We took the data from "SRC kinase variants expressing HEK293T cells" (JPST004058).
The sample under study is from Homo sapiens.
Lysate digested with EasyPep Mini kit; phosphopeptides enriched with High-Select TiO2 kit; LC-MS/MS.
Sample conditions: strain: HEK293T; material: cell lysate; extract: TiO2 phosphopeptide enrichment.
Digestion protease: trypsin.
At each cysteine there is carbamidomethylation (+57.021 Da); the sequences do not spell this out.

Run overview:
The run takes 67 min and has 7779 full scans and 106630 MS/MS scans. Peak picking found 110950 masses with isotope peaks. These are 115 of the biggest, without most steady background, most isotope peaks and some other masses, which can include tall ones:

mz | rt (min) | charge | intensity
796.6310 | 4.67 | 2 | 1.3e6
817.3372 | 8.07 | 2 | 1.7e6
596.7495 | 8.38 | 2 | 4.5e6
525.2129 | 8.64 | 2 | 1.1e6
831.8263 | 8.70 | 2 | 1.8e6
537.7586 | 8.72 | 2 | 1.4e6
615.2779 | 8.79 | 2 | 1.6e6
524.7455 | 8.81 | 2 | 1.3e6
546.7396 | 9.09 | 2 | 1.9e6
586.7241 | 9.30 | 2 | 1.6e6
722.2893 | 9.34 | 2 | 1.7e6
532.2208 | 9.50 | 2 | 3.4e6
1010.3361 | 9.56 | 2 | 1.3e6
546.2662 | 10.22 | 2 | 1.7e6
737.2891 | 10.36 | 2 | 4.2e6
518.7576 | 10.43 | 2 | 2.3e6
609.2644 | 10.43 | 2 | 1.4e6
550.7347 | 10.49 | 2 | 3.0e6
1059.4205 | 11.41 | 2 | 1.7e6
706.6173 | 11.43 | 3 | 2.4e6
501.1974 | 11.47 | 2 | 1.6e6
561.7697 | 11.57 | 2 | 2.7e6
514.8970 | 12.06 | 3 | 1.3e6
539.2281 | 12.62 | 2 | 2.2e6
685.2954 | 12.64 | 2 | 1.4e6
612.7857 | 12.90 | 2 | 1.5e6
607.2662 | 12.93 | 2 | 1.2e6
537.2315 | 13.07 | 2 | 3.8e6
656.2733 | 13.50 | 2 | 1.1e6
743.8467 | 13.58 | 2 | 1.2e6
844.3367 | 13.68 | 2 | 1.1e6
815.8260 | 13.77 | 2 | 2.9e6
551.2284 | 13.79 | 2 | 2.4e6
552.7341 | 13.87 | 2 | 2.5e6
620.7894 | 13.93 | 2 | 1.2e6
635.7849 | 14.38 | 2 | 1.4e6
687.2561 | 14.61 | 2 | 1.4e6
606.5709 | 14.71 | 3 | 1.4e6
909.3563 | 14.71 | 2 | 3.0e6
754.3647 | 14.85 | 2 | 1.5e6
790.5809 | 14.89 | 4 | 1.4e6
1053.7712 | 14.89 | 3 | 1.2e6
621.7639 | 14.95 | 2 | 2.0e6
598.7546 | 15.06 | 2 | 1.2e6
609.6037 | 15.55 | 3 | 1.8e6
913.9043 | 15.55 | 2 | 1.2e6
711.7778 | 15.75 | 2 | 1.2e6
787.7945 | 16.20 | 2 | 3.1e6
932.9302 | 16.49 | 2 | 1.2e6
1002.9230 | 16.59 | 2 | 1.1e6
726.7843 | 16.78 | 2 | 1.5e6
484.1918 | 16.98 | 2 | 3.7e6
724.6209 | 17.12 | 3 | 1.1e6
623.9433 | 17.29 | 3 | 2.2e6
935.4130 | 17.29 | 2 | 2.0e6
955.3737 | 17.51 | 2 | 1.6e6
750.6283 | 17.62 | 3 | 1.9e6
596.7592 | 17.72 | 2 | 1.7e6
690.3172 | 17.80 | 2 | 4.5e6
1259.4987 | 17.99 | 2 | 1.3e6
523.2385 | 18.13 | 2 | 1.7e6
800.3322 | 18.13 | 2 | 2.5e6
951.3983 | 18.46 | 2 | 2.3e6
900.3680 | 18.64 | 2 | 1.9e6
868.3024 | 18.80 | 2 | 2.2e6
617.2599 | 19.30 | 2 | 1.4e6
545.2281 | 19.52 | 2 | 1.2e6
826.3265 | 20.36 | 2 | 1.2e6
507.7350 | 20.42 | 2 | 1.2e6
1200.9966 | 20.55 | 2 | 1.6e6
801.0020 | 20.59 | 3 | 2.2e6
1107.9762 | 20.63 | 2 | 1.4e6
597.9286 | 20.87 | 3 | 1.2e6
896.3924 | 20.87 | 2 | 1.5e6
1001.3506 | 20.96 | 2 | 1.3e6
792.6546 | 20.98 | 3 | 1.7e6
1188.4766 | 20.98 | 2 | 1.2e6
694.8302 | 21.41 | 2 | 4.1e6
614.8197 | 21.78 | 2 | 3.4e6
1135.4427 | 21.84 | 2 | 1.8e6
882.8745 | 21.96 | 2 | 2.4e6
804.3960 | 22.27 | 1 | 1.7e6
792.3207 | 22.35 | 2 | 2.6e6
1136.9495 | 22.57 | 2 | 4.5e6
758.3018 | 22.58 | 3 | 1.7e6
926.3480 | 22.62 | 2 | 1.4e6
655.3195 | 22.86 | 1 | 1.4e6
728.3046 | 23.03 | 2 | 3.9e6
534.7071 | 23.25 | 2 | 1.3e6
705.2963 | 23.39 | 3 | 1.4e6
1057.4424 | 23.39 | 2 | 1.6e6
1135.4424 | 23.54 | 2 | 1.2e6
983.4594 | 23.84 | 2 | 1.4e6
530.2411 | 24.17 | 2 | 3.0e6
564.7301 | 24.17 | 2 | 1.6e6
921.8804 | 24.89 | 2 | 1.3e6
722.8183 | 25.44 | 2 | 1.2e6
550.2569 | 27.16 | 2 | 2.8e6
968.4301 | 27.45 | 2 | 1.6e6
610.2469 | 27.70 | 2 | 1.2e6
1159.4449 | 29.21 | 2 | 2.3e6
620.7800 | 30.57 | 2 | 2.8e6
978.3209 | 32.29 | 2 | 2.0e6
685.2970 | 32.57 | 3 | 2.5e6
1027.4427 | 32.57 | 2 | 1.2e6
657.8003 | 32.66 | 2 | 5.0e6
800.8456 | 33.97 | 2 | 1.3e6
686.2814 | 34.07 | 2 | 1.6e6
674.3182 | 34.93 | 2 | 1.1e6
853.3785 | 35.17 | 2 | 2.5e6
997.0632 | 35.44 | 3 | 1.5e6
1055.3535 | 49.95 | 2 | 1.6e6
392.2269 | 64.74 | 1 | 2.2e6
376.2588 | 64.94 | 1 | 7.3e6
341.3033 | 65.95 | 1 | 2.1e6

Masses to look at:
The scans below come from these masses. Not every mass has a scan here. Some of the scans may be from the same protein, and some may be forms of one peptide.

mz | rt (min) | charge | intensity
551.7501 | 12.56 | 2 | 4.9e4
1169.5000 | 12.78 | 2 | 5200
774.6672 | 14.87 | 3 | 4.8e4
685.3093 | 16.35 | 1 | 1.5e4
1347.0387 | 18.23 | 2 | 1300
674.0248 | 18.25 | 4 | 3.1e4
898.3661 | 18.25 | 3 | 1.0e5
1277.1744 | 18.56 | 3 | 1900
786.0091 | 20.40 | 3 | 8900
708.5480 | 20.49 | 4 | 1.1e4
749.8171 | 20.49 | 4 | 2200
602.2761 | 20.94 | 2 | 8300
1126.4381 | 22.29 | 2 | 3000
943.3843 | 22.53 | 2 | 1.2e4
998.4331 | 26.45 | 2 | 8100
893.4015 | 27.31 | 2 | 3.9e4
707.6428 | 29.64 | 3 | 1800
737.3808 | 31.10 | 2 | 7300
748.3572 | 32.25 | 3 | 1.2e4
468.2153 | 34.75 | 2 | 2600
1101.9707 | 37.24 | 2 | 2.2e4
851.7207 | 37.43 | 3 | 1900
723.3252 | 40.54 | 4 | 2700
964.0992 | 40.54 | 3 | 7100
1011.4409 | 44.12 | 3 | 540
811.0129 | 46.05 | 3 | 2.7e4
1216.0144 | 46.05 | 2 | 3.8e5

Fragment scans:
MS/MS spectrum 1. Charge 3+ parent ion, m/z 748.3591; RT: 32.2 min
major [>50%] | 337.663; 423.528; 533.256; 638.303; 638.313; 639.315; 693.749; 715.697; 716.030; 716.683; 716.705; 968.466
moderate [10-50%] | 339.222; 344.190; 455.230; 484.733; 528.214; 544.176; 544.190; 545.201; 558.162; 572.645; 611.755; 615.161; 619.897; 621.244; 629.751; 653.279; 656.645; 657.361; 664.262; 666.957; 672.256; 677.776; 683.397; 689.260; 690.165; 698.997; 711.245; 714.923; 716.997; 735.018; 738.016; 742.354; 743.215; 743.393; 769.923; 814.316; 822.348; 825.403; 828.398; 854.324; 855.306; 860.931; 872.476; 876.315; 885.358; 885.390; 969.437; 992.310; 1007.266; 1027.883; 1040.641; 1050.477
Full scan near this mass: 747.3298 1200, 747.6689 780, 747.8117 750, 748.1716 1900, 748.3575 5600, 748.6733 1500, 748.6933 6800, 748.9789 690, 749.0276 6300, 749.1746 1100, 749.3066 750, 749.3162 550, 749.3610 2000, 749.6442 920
Ion assignments:
484.733 b9²⁺
533.256 b10²⁺
638.313 y11²⁺
653.279 y5
715.697 precursor-H3PO4³⁺
716.030 precursor-H3PO4³⁺ isotope
742.354 precursor-H2O³⁺
822.348 b8-H2O
968.466 b9
Proposed sequence: RLSSAS(+79.97)TGKPPLSVEDDFEK - very low, 20%; else RLS(+79.97)SASTGKPPLSVEDDFEK - very low, 15%; else RLSS(+79.97)ASTGKPPLSVEDDFEK - very low, 15%; else RLSSAST(+79.97)GKPPLSVEDDFEK - very low, 5%
Protein: Zinc finger CCCH domain-containing protein 11A (ZC3H11A, O75152) (or a close relative), if the peptide is right

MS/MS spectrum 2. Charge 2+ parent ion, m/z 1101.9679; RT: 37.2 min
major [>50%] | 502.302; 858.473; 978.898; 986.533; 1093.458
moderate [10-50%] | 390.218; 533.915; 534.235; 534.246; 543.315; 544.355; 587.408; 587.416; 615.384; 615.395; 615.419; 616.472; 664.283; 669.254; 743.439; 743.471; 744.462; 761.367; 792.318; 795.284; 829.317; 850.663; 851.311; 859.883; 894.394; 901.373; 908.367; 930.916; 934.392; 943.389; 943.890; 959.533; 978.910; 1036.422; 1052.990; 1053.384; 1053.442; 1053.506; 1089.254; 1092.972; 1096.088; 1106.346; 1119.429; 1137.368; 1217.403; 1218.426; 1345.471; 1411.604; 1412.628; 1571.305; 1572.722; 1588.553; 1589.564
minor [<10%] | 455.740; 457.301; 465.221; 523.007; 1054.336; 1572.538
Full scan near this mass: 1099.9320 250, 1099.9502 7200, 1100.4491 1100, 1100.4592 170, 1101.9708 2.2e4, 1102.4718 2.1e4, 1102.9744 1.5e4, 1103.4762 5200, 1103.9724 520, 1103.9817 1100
Ion assignments:
502.302 b5
534.235 y4
615.384 b6
743.439 b7
792.318 y6
851.311 y13²⁺
858.473 b8
894.394 y15-H3PO4²⁺
934.392 y15-H2O²⁺
943.389 y15²⁺
978.898 y16²⁺
986.533 b9
1052.990 precursor-H3PO4²⁺
1092.972 precursor-H2O²⁺
1093.458 precursor-NH3²⁺
1119.429 y9-H3PO4
1217.403 y9
1345.471 y10
1411.604 b12
1588.553 y12
Proposed sequence: VFAALIQDQS(+79.97)EEEEEEEK - very high, 99%
Protein: ATP-binding cassette sub-family F member 1 (ABCF1, Q8NE71)

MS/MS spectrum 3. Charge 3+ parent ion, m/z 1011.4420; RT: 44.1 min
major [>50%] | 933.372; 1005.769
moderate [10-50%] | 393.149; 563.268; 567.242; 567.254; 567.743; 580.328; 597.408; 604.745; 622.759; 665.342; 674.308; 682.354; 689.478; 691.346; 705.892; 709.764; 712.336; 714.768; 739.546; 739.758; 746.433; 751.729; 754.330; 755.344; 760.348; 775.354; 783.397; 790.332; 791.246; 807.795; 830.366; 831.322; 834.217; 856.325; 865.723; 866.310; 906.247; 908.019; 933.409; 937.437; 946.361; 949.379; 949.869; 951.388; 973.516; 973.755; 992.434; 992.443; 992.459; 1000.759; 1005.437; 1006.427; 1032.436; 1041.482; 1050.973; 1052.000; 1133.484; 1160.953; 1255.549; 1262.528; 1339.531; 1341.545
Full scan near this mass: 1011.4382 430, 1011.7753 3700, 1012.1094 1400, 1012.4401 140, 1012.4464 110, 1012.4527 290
Ion assignments:
567.242 y8²⁺
580.328 b5-NH3
622.759 y9-H2O²⁺
933.372 y6
949.379 y15²⁺
1005.437 precursor-H2O³⁺
1005.769 precursor-NH3³⁺
1032.436 y7
1133.484 y8
1160.953 y18²⁺
1262.528 y9
1339.531 y21²⁺
Proposed sequence: QLIIEDPYYGNDSDFETVY(+79.97)QQCVR - high, 90%
Protein: Low molecular weight phosphotyrosine protein phosphatase (ACP1, P24666)

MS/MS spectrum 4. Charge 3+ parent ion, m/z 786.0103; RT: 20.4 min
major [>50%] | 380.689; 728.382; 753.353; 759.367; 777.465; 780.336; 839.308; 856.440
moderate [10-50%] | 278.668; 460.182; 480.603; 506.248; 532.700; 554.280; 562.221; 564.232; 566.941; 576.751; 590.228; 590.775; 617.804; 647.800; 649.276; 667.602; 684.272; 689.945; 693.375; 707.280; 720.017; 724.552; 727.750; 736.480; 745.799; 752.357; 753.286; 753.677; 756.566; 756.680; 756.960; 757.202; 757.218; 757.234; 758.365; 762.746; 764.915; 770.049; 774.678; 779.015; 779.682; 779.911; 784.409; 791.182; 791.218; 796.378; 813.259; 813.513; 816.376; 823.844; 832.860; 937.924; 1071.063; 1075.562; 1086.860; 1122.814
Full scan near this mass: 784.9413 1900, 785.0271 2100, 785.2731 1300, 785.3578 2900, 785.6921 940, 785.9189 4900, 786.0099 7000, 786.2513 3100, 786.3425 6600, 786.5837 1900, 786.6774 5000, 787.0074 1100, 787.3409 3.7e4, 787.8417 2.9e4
Ion assignments:
576.751 b14-H3PO4²⁺
590.228 b13²⁺
617.804 y11²⁺
707.280 b15²⁺
728.382 y6
753.353 precursor-H3PO4³⁺
759.367 y14²⁺
780.336 precursor-NH3³⁺
839.308 b9
856.440 y7
937.924 y19²⁺
Proposed sequence: RS(+79.97)SAGGGGEPGEGAYSQPGYHVR - low, 45%; else RSS(+79.97)AGGGGEPGEGAYSQPGYHVR - very low, 35%
Protein: Ankyrin repeat domain-containing protein 26 (ANKRD26, Q9UPS8), if the peptide is right

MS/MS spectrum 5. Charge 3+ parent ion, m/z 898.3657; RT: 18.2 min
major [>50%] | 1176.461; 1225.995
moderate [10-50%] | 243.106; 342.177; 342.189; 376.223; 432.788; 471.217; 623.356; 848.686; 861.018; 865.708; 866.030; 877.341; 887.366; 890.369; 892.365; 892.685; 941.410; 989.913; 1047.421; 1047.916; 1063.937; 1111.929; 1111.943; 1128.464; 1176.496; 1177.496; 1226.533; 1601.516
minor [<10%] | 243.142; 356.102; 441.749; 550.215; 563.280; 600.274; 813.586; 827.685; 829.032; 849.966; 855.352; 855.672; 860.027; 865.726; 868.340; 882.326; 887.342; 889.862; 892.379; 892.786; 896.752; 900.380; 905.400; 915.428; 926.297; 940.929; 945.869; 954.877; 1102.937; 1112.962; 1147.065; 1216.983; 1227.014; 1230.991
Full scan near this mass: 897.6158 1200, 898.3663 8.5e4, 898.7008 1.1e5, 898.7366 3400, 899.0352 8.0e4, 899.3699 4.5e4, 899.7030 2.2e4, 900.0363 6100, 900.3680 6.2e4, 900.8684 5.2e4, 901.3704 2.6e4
Ion assignments:
243.106 b2
342.177 b3
376.223 y6²⁺
471.217 b4
600.274 b5
623.356 y5
865.708 precursor-H3PO4³⁺
889.862 y15²⁺
890.369 y15²⁺ isotope
892.365 precursor-H2O³⁺
892.685 precursor-NH3³⁺
905.400 y16-H3PO4²⁺
940.929 y17-H3PO4²⁺
945.869 y16-NH3²⁺
989.913 y17²⁺
1047.421 y18²⁺
1047.916 y18²⁺ isotope
1102.937 y19-H2O²⁺
1111.929 y19²⁺
1176.461 y20²⁺
1216.983 y21-H2O²⁺
1225.995 y21²⁺
Proposed sequence: NQVEEDAEDS(+79.97)GEADDEEKPEIHK - high, 90%
Protein: WD repeat and HMG-box DNA-binding protein 1 (WDHD1, O75717)

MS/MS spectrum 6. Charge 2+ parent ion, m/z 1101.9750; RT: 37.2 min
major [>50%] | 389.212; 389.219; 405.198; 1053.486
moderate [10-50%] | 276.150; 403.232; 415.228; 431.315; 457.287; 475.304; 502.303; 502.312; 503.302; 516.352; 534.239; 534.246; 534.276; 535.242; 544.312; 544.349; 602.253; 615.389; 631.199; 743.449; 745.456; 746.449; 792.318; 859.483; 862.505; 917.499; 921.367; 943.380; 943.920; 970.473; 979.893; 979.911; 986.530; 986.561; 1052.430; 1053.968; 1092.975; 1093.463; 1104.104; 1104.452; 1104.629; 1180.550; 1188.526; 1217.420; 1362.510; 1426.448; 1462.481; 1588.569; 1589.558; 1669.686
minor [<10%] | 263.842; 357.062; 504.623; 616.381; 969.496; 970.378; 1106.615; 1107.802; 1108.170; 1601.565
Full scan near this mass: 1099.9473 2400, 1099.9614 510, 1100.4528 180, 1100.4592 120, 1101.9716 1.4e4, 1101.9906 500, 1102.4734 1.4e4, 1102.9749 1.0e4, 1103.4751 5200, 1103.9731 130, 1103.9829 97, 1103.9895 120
Same precursor as scan 2 and at about the same time. Recurring here: scan 2's b6, b7, b9, y4, y6, y9, y12 and y15²⁺.
Ion assignments:
276.150 y2
389.219 b4
403.232 internal-FAAL
405.198 y3
502.303 b5
534.239 y4
615.389 b6
743.449 b7
792.318 y6
921.367 y7
943.380 y15²⁺
969.496 b9-NH3
970.378 y16-NH3²⁺
986.530 b9
1052.430 y17²⁺
1092.975 precursor-H2O²⁺
1093.463 precursor-NH3²⁺
1217.420 y9
1362.510 y11-H3PO4
1588.569 y12
1669.686 b14
Proposed sequence: VFAALIQDQS(+79.97)EEEEEEEK - very high, 99%
Protein: ATP-binding cassette sub-family F member 1 (ABCF1, Q8NE71)

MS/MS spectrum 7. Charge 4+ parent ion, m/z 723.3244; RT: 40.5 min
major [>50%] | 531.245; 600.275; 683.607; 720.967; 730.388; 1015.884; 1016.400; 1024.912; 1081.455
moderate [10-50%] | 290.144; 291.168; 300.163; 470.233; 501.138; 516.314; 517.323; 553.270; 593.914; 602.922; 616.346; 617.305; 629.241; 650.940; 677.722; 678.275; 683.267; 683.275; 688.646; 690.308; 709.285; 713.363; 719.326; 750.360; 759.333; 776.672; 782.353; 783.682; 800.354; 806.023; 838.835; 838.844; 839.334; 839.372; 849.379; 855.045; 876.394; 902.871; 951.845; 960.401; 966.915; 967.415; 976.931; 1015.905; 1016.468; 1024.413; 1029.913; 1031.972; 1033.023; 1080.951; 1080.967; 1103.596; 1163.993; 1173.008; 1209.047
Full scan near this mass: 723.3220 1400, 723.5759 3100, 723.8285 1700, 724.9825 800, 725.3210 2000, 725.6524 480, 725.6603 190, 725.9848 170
Ion assignments:
553.270 y9-NH3²⁺
600.275 b7-NH3
617.305 b7
683.275 y16³⁺
713.363 b8-NH3
720.967 y17³⁺
730.388 b8
782.353 y19³⁺
806.023 y20³⁺
838.835 y13²⁺
839.334 y13²⁺ isotope
855.045 y21³⁺
902.871 y14²⁺
1015.905 y16-NH3²⁺
1024.413 y16²⁺
1024.912 y16²⁺ isotope
1031.972 y17-H3PO4²⁺
1080.951 y17²⁺
1163.993 y19-H2O²⁺
1173.008 y19²⁺
Proposed sequence: GGNVFAALIQDQS(+79.97)EEEEEEEKHPPK - moderate, 75%
Protein: ATP-binding cassette sub-family F member 1 (ABCF1, Q8NE71), if the peptide is right

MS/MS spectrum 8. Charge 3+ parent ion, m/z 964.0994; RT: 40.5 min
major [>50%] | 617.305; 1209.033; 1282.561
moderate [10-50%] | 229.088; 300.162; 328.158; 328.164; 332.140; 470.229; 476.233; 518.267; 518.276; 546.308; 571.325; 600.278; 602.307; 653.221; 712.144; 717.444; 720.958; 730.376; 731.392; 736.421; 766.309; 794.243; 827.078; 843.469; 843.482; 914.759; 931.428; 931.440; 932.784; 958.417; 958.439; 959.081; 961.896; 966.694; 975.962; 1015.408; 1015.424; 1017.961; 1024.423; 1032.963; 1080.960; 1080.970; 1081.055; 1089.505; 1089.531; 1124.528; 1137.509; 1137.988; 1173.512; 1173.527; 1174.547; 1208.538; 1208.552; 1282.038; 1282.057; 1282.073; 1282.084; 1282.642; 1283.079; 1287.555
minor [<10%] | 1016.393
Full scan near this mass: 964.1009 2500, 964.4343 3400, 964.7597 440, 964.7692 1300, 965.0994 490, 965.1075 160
Ion assignments: none made
Proposed sequence: not identified

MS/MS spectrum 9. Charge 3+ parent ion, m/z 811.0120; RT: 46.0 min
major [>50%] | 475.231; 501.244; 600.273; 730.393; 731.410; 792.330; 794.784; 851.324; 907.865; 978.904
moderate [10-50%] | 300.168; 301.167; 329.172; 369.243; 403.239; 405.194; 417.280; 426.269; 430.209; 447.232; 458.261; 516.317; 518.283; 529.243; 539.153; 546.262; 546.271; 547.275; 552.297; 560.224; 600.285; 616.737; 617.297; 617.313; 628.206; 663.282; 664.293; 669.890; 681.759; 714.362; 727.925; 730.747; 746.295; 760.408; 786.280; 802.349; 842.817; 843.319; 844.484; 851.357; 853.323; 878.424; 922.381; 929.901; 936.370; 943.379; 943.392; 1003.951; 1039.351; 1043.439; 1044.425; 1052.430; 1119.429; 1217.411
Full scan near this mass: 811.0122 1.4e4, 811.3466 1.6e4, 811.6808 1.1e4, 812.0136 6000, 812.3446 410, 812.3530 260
Compared with scan 6, this peptide measures about 228.08 Da heavier. Shared peaks include scan 6's y3, y6, y9, y15²⁺ and y17²⁺. Shifted by that mass: scan 6's b4 to 617.297 (b7 here), b5 to 730.393 (b8 here).
Ion assignments:
405.194 y3
426.269 internal-ALIQ
475.231 b5
529.243 b6-NH3
539.153 internal-QDQS(+79.97)
546.271 b6
560.224 y9-H3PO4²⁺
600.273 b7-NH3
617.297 b7
663.282 y5
681.759 y11-H3PO4²⁺
730.393 b8
730.747 y11²⁺
786.280 y12-NH3²⁺
792.330 y6
794.784 y12²⁺
802.349 y13-H3PO4²⁺
842.817 y13-NH3²⁺
843.319 y13-NH3²⁺ isotope
851.324 y13²⁺
907.865 y14²⁺
929.901 y16-H3PO4²⁺
943.379 y15²⁺
978.904 y16²⁺
1043.439 y17-H2O²⁺
1052.430 y17²⁺
1119.429 y9-H3PO4
1217.411 y9
Proposed sequence: GGNVFAALIQDQS(+79.97)EEEEEEEK - very high, 99%
Protein: ATP-binding cassette sub-family F member 1 (ABCF1, Q8NE71)

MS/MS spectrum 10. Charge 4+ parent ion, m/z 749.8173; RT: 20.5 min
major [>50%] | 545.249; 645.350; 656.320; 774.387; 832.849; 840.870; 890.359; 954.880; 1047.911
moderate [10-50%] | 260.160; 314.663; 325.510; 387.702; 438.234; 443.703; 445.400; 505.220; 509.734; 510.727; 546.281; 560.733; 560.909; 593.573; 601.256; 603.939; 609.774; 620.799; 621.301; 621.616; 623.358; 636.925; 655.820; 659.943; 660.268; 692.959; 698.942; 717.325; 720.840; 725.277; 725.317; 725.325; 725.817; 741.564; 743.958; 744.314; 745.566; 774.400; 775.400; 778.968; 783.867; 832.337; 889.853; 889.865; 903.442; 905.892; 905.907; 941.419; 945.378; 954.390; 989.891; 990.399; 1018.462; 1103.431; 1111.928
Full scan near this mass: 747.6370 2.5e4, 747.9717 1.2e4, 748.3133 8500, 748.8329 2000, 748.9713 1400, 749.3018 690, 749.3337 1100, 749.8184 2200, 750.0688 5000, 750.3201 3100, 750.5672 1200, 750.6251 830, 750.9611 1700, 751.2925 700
Compared with scan 5, this peptide measures about 303.16 Da heavier. The peaks in common include that scan's y5, y15²⁺, y17²⁺ and y19²⁺. Shifted by that mass: scan 5's b2 to 546.281 (b4 here), b3 to 645.350 (b5 here), b4 to 774.387 (b6 here), b5 to 903.442 (b7 here).
Ion assignments:
314.663 b5-NH3²⁺
387.702 b6²⁺
443.703 b7-NH3²⁺
509.734 b8²⁺
545.249 b9²⁺
546.281 b4
593.573 y15³⁺
601.256 b10-NH3²⁺
609.774 b10²⁺
623.358 y5
645.350 b5
655.820 y11²⁺
656.320 y11²⁺ isotope
660.268 y17³⁺
725.325 precursor-H3PO4⁴⁺
745.566 precursor-NH3⁴⁺
774.387 b6
832.337 y14²⁺
840.870 y15-H3PO4²⁺
889.865 y15²⁺
890.359 y15²⁺ isotope
903.442 b7
945.378 b17-H3PO4²⁺
954.390 y16²⁺
989.891 y17²⁺
990.399 y17²⁺ isotope
1018.462 b8
1103.431 y19-NH3²⁺
1111.928 y19²⁺
Proposed sequence: FRNQVEEDAEDS(+79.97)GEADDEEKPEIHK - high, 90%
Protein: WD repeat and HMG-box DNA-binding protein 1 (WDHD1, O75717)

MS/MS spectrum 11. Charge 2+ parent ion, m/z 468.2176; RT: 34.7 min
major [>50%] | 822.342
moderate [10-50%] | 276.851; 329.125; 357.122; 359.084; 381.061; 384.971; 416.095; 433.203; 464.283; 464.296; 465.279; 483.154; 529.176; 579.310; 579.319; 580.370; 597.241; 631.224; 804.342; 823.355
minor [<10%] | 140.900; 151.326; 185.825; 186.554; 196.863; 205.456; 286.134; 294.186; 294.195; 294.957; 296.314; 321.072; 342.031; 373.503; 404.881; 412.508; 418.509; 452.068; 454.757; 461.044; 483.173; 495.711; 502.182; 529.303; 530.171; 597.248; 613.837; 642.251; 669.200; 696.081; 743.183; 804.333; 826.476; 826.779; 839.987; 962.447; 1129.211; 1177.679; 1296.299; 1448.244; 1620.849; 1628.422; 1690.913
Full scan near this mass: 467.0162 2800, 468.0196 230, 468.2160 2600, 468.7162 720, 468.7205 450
Ion assignments:
294.186 y2
329.125 a2
357.122 b2
464.283 y4
529.176 b4
579.310 y5
642.251 b5
804.333 y6-H2O
822.342 y6
Proposed sequence: LY(+79.97)DGLFK - very high, 99%
Protein: DNA damage-binding protein 1 (DDB1, Q16531)

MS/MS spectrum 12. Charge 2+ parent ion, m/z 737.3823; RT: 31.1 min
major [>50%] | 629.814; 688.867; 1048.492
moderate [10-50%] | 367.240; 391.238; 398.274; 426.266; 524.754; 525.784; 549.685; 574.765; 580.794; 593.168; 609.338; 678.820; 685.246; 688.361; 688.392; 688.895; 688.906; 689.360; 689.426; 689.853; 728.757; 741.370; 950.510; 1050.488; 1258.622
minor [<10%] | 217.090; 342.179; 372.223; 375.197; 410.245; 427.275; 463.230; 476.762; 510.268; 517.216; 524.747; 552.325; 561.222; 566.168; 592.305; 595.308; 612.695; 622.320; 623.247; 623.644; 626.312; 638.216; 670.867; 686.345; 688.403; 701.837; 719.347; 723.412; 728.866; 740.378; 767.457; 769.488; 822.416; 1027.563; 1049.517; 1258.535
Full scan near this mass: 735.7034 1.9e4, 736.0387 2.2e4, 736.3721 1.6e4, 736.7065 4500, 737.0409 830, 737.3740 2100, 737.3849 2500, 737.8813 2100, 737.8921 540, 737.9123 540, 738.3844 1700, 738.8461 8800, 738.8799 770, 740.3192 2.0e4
Ion assignments:
372.223 y3
398.274 a4
426.266 b4
524.747 y9²⁺
609.338 y6-H3PO4
629.814 y11²⁺
688.392 precursor-H3PO4²⁺
728.866 precursor-NH3²⁺
740.378 y7-H3PO4
767.457 b7
950.510 y9-H3PO4
1048.492 y9
1258.622 y11
Proposed sequence: SKPIPIMPAS(+79.97)PQK - high, 90%
Protein: Dynamin-1-like protein (DNM1L, O00429)

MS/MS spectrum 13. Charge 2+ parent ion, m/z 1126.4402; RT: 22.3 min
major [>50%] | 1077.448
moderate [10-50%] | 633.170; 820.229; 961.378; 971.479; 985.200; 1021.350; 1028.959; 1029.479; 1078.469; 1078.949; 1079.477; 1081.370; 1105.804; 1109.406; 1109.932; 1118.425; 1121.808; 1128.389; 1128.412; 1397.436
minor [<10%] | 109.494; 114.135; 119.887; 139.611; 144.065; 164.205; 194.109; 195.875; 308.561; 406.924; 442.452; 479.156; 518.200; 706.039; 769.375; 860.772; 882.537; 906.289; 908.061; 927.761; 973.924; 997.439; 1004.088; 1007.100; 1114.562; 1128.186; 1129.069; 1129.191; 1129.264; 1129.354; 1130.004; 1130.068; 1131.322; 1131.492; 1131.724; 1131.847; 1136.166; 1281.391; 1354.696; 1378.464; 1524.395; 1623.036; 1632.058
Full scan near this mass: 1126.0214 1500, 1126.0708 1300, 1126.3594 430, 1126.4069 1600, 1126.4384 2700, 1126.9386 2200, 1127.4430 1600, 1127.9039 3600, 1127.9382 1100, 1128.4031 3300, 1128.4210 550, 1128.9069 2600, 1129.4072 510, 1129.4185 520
Ion assignments:
906.289 b8
971.479 y9
1077.448 precursor-H3PO4²⁺
1131.492 y10
1281.391 b11
1378.464 b12
Proposed sequence: RASS(+79.97)AGES(+79.97)NTCPPEIGTSDR - very low, 15%; else RAS(+79.97)SAGES(+79.97)NTCPPEIGTSDR - very low, 15%; else RAS(+79.97)S(+79.97)AGESNTCPPEIGTSDR - very low, 10%; else RASS(+79.97)AGESNT(+79.97)CPPEIGTSDR - very low, 5%
Protein: Pleckstrin homology domain-containing family G member 1 (PLEKHG1, Q9ULL1), if the peptide is right

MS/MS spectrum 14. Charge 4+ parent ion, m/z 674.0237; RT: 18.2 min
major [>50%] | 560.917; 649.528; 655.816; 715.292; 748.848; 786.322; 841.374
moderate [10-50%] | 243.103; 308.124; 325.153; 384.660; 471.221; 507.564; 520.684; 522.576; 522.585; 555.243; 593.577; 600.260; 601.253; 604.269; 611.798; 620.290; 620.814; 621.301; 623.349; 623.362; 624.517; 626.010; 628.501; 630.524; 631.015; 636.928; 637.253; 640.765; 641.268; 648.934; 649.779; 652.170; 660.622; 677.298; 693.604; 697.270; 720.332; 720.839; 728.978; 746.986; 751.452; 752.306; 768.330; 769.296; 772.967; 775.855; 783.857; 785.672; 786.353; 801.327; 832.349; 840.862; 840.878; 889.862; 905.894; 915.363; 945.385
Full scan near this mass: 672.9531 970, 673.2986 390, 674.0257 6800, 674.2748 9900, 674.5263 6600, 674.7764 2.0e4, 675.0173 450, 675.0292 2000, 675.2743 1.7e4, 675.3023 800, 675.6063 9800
Same neutral mass as scan 5, in a different charge state and at about the same time. The peaks in common include scan 5's b4, b5, y5 and y15²⁺.
Ion assignments:
325.153 b3-NH3
471.221 b4
555.243 y14³⁺
593.577 y15³⁺
600.260 b5
620.290 y10²⁺
623.349 y5
649.528 precursor-H3PO4⁴⁺
649.779 precursor-H3PO4⁴⁺ isotope
655.816 y11²⁺
697.270 b6-H2O
715.292 b6
720.332 y12²⁺
748.848 y13²⁺
751.452 y6
768.330 b7-H2O
769.296 b7-NH3
786.322 b7
832.349 y14²⁺
840.878 y15-H3PO4²⁺
889.862 y15²⁺
915.363 b8
945.385 y16-H2O²⁺
Proposed sequence: NQVEEDAEDS(+79.97)GEADDEEKPEIHK - very high, 99%
Protein: WD repeat and HMG-box DNA-binding protein 1 (WDHD1, O75717)

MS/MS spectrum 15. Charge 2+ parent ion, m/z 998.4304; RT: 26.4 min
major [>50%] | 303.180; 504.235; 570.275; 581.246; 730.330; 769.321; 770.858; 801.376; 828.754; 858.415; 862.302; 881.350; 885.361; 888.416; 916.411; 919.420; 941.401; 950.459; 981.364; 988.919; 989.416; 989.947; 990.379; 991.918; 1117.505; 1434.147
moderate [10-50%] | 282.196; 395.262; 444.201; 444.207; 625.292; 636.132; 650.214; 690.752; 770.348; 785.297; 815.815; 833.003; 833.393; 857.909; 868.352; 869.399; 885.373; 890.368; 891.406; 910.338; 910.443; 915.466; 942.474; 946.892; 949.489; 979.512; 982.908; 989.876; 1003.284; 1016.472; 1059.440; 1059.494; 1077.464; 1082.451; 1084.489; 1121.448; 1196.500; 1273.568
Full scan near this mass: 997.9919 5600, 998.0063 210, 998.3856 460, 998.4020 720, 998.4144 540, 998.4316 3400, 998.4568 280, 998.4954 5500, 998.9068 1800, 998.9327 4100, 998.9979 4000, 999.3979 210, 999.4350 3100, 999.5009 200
Ion assignments:
444.207 b4
941.401 y16²⁺
989.416 precursor-H2O²⁺
1059.440 b10-H2O
1077.464 b10
1082.451 y8
1196.500 y9
Proposed sequence: NLSEGNNANYTEYVAT(+79.97)R - very low, 35%; else NLSEGNNANYTEY(+79.97)VATR - very low, 20%; else NLSEGNNANYT(+79.97)EYVATR - very low, 20%; else NLSEGNNANY(+79.97)TEYVATR - very low, 15%
Protein: Cyclin-dependent kinase-like 5 (CDKL5, O76039)

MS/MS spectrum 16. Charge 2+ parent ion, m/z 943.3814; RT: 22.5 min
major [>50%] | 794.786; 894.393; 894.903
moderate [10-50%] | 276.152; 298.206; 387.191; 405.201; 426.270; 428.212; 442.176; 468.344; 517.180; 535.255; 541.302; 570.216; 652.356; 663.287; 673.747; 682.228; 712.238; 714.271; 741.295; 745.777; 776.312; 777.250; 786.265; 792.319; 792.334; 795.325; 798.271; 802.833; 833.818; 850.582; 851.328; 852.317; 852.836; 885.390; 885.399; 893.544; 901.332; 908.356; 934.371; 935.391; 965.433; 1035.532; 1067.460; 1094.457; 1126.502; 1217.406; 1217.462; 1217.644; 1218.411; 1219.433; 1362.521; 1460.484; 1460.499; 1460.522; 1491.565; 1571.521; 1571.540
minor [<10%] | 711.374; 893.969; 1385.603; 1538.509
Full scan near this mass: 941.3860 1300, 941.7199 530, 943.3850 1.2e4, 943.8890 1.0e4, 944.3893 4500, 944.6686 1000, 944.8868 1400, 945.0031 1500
Against scan 2, the neutral mass is about 317.17 Da lighter. The peaks in common include that scan's y6, y9 and y13²⁺. Moved by the same mass: that scan's b7 to 426.270 (b4 here), b8 to 541.302 (b5 here).
Ion assignments:
276.152 y2
387.191 y3-H2O
405.201 y3
426.270 b4
517.180 internal-EEEE
541.302 b5
663.287 y5
786.265 y12-NH3²⁺
792.319 y6
794.786 y12²⁺
851.328 y13²⁺
894.393 precursor-H3PO4²⁺
894.903 precursor-H3PO4²⁺ isotope
934.371 precursor-H2O²⁺
1094.457 b9
1217.406 y9
1218.411 y9 isotope
1362.521 y11-H3PO4
1460.499 y11
1571.521 y12-NH3
Proposed sequence: ALIQDQS(+79.97)EEEEEEEK - very high, 99%
Protein: ATP-binding cassette sub-family F member 1 (ABCF1, Q8NE71)

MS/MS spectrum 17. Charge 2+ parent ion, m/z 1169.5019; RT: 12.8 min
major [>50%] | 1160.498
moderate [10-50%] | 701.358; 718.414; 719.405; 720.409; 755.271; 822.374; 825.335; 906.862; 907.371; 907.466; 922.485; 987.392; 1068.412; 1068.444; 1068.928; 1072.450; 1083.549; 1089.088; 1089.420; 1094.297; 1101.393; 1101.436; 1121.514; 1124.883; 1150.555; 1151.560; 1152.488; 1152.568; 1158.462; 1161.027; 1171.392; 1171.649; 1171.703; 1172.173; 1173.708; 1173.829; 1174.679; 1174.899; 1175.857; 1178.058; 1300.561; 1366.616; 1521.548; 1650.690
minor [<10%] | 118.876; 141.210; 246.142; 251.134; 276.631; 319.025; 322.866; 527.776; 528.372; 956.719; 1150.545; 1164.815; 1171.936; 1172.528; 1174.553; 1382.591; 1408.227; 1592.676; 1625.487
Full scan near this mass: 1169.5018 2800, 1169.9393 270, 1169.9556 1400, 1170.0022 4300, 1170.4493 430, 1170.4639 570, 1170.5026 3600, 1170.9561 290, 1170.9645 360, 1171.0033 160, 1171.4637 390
Ion assignments:
701.358 y7
1150.555 y11
1160.498 precursor-H2O²⁺
1171.392 b11-NH3
1592.676 y15
Proposed sequence: VQQSSESSTSS(+79.97)PSQHEATPGAR - very low, 30%; else VQQSSESSTS(+79.97)SPSQHEATPGAR - very low, 15%; else VQQSSESS(+79.97)TSSPSQHEATPGAR - very low, 5%
Protein: Zinc finger CCCH domain-containing protein 11A (ZC3H11A, O75152) (or a close relative), if the peptide is right

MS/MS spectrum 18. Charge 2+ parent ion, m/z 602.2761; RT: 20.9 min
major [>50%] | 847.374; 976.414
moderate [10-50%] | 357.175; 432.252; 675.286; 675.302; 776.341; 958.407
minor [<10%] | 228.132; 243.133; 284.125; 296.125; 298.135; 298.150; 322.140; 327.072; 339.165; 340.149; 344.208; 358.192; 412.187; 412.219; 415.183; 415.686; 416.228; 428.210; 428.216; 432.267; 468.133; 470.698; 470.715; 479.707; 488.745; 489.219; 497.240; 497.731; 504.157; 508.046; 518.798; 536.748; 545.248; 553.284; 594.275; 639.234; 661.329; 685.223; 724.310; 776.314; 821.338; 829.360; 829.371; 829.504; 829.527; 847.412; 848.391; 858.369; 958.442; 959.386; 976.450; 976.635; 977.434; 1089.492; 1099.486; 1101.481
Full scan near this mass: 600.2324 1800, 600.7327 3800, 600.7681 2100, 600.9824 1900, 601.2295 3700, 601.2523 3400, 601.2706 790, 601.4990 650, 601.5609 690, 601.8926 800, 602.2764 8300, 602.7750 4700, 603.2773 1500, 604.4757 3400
Ion assignments:
228.132 b2
243.133 internal-LE
339.165 b3-H2O
340.149 b3-NH3
357.175 b3
415.183 y7-H2O²⁺
428.216 b4
432.252 y4
479.707 y8-H2O²⁺
536.748 y9-NH3²⁺
545.248 y9²⁺
553.284 precursor-H3PO4²⁺
675.286 y5
776.341 y6
829.360 y7-H2O
847.374 y7
958.407 y8-H2O
959.386 y8-NH3
976.414 y8
1089.492 y9
Proposed sequence: NLEATY(+79.97)GTVR - very high, 99%
Protein: Ankyrin repeat domain-containing protein 26 (ANKRD26, Q9UPS8)

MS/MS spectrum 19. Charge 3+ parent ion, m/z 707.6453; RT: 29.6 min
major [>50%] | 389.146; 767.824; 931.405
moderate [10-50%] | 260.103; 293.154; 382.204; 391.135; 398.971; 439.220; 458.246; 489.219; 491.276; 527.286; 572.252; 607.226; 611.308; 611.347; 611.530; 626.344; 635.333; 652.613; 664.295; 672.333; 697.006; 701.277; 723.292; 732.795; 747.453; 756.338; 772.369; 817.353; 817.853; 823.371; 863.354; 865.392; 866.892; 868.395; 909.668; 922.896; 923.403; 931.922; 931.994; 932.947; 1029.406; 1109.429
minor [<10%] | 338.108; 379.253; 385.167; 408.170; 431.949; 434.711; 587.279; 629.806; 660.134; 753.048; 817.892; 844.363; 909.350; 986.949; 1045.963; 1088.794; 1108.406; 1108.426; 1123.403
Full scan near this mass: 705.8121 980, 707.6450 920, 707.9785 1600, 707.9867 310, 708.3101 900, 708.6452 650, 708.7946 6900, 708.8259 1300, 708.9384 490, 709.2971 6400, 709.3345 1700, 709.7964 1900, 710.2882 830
Ion assignments:
260.103 b2
389.146 b3
491.276 y4
587.279 b5
635.333 y6
723.292 y12-H2O²⁺
767.824 y13²⁺
772.369 b7
817.353 y14²⁺
817.853 y14²⁺ isotope
865.392 y8
866.892 y15²⁺
922.896 y16-NH3²⁺
931.405 y16²⁺
1108.406 y9
Proposed sequence: MQEVVANLQY(+79.97)DDGSGMKR - very high, 99%
Protein: DNA damage-binding protein 1 (DDB1, Q16531)

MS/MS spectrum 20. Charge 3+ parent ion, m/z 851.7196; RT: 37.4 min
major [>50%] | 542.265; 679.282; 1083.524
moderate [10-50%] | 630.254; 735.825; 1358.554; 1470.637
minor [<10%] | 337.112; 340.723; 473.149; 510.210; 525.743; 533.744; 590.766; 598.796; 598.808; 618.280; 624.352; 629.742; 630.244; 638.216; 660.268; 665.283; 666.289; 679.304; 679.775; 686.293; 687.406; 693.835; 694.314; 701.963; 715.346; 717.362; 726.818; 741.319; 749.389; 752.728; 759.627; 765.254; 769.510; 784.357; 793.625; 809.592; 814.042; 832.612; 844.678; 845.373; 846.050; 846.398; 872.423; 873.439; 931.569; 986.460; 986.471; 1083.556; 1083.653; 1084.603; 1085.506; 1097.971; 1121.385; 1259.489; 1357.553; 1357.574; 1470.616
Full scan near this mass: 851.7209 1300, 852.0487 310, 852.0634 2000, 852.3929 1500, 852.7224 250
Ion assignments:
542.265 y9²⁺
598.808 y10²⁺
629.742 b10²⁺
630.244 b10²⁺ isotope
679.282 b11²⁺
726.818 b12-H2O²⁺
735.825 b12²⁺
784.357 b13²⁺
846.050 precursor-NH3³⁺
872.423 y7
986.471 y8
1083.524 y9
1097.971 y18-NH3²⁺
1357.553 b11
1470.637 b12
Proposed sequence: IIDKEGDDY(+79.97)EVIPNSNFYVSR - high, 90%
Protein: Structural maintenance of chromosomes protein 4 (SMC4, Q9NTJ3)

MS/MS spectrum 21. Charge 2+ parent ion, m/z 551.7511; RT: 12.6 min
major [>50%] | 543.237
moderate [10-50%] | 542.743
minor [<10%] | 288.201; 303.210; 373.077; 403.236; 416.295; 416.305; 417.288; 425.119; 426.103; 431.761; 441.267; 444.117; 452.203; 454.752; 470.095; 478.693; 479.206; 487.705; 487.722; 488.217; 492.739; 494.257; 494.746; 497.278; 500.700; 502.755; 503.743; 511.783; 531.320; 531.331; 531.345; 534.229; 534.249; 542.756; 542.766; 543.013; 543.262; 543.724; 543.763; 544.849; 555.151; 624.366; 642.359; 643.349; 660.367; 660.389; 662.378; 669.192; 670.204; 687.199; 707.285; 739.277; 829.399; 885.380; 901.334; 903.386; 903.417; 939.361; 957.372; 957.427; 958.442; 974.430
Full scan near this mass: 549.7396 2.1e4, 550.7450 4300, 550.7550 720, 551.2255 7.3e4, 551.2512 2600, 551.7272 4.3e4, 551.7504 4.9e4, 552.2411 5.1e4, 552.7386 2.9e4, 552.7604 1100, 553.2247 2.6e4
Ion assignments:
303.210 y2
373.077 internal-Y(+79.97)E
416.295 y3
425.119 b3-H2O
426.103 b3-NH3
444.117 internal-AY(+79.97)E
452.203 y6²⁺
478.693 b7²⁺
479.206 y7-NH3²⁺
487.722 y7²⁺
502.755 precursor-H3PO4²⁺
531.320 y4
542.743 precursor-H2O²⁺
543.237 precursor-NH3²⁺
555.151 b4-NH3
642.359 y5-H2O
643.349 y5-NH3
660.367 y5
669.192 b5-H2O
687.199 b5
885.380 y6-H2O
903.386 y6
939.361 b7-NH3
974.430 y7
Proposed sequence: QAY(+79.97)EDLRK - very high, 99%
Protein: Structural maintenance of chromosomes protein 4 (SMC4, Q9NTJ3)

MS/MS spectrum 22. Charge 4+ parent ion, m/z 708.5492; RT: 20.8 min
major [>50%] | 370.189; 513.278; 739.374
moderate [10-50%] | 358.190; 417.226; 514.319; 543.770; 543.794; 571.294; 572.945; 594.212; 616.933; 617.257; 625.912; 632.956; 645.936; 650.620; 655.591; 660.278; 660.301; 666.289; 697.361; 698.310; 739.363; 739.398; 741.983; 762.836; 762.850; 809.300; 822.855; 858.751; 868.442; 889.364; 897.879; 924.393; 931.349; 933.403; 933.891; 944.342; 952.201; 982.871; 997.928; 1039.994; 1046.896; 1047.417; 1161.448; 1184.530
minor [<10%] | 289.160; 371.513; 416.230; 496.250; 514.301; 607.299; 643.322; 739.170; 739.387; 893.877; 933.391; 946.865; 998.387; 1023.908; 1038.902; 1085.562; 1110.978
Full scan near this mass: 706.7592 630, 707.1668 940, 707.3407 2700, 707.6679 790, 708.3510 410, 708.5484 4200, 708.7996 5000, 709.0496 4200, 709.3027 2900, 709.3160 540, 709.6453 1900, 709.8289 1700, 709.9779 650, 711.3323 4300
Ion assignments:
370.189 y7²⁺
416.230 y4
496.250 y5-NH3
513.278 y5
571.294 b4
698.310 b12²⁺
739.374 y7
889.364 b16²⁺
897.879 b17-H3PO4²⁺
933.391 b18-H3PO4²⁺
933.891 b18-H3PO4²⁺ isotope
946.865 b17²⁺
997.928 b19-H3PO4²⁺
1046.896 b19²⁺
1085.562 b10-H3PO4
1110.978 b21-H3PO4²⁺
Proposed sequence: RREEGPPPPS(+79.97)PDGAS(+79.97)SDAEPEPPSGR - low, 60%; else RREEGPPPPS(+79.97)PDGASS(+79.97)DAEPEPPSGR - very low, 30%
Protein: Structural maintenance of chromosomes protein 4 (SMC4, Q9NTJ3)

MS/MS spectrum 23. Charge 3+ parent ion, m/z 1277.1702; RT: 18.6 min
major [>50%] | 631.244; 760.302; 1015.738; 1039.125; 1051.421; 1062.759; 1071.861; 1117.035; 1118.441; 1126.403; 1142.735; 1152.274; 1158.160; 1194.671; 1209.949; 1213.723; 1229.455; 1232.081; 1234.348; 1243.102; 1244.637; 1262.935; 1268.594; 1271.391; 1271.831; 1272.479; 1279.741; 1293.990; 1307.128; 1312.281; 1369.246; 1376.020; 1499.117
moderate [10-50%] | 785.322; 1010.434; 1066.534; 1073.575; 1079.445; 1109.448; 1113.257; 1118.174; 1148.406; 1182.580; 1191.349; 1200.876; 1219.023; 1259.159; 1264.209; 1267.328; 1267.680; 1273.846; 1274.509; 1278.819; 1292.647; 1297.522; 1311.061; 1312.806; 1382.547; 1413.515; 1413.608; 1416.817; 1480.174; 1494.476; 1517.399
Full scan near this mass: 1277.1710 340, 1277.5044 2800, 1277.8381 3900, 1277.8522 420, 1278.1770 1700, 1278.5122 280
Ion assignments: none made
Proposed sequence: no peptide assigned

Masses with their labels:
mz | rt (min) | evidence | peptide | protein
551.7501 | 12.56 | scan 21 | QAY(+79.97)EDLRK | SMC4
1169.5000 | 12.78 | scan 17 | VQQSSESSTSS(+79.97)PSQHEATPGAR (only a guess) | ZC3H11A (or a close relative), if the peptide is right
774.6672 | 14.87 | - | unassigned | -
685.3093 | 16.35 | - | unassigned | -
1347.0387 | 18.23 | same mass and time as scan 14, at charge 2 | NQVEEDAEDS(+79.97)GEADDEEKPEIHK | WDHD1
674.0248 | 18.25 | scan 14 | NQVEEDAEDS(+79.97)GEADDEEKPEIHK | WDHD1
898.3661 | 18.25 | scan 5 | NQVEEDAEDS(+79.97)GEADDEEKPEIHK | WDHD1
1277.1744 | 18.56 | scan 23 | unassigned | -
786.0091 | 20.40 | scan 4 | RS(+79.97)SAGGGGEPGEGAYSQPGYHVR (only a guess) | ANKRD26, if the peptide is right
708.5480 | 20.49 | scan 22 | RREEGPPPPS(+79.97)PDGAS(+79.97)SDAEPEPPSGR (site uncertain) | SMC4
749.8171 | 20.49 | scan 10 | FRNQVEEDAEDS(+79.97)GEADDEEKPEIHK | WDHD1
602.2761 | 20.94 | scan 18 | NLEATY(+79.97)GTVR | ANKRD26
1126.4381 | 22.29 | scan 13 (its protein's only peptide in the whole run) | RASS(+79.97)AGES(+79.97)NTCPPEIGTSDR (only a guess) | PLEKHG1, if the peptide is right (rests on one peptide)
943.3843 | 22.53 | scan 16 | ALIQDQS(+79.97)EEEEEEEK | ABCF1
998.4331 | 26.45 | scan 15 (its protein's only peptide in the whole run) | NLSEGNNANYTEYVAT(+79.97)R (site uncertain) | CDKL5 (rests on one peptide)
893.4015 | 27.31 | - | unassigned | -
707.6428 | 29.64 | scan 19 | MQEVVANLQY(+79.97)DDGSGMKR | DDB1
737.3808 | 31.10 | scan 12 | SKPIPIMPAS(+79.97)PQK | DNM1L
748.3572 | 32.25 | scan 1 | RLSSAS(+79.97)TGKPPLSVEDDFEK (only a guess) | ZC3H11A (or a close relative), if the peptide is right
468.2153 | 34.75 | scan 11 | LY(+79.97)DGLFK | DDB1
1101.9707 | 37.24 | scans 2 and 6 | VFAALIQDQS(+79.97)EEEEEEEK | ABCF1
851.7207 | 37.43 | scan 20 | IIDKEGDDY(+79.97)EVIPNSNFYVSR | SMC4
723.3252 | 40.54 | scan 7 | GGNVFAALIQDQS(+79.97)EEEEEEEKHPPK (uncertain) | ABCF1, if the peptide is right
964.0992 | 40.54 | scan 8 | unassigned | -
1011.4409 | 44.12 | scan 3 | QLIIEDPYYGNDSDFETVY(+79.97)QQCVR | ACP1
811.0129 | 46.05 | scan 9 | GGNVFAALIQDQS(+79.97)EEEEEEEK | ABCF1
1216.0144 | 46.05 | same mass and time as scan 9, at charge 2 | GGNVFAALIQDQS(+79.97)EEEEEEEK | ABCF1

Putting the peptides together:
- Scans 2, 6, 9 and 16: 3 peptides of ATP-binding cassette sub-family F member 1 (ABCF1, Q8NE71). These scans cover residues 128-148 of its 845 residues. Scan 7 may belong here too.
- Scans 5, 10 and 14: 2 peptides of WD repeat and HMG-box DNA-binding protein 1 (WDHD1, O75717). These scans cover residues 857-881 of its 1129 residues.
- Scans 11 and 19: 2 peptides of DNA damage-binding protein 1 (DDB1, Q16531). These scans cover residues 135-141 and 1105-1122 of its 1140 residues.
- Scans 20, 21 and 22: 3 peptides of Structural maintenance of chromosomes protein 4 (SMC4, Q9NTJ3). These scans cover residues 13-38, 167-187 and 1122-1129 of its 1288 residues.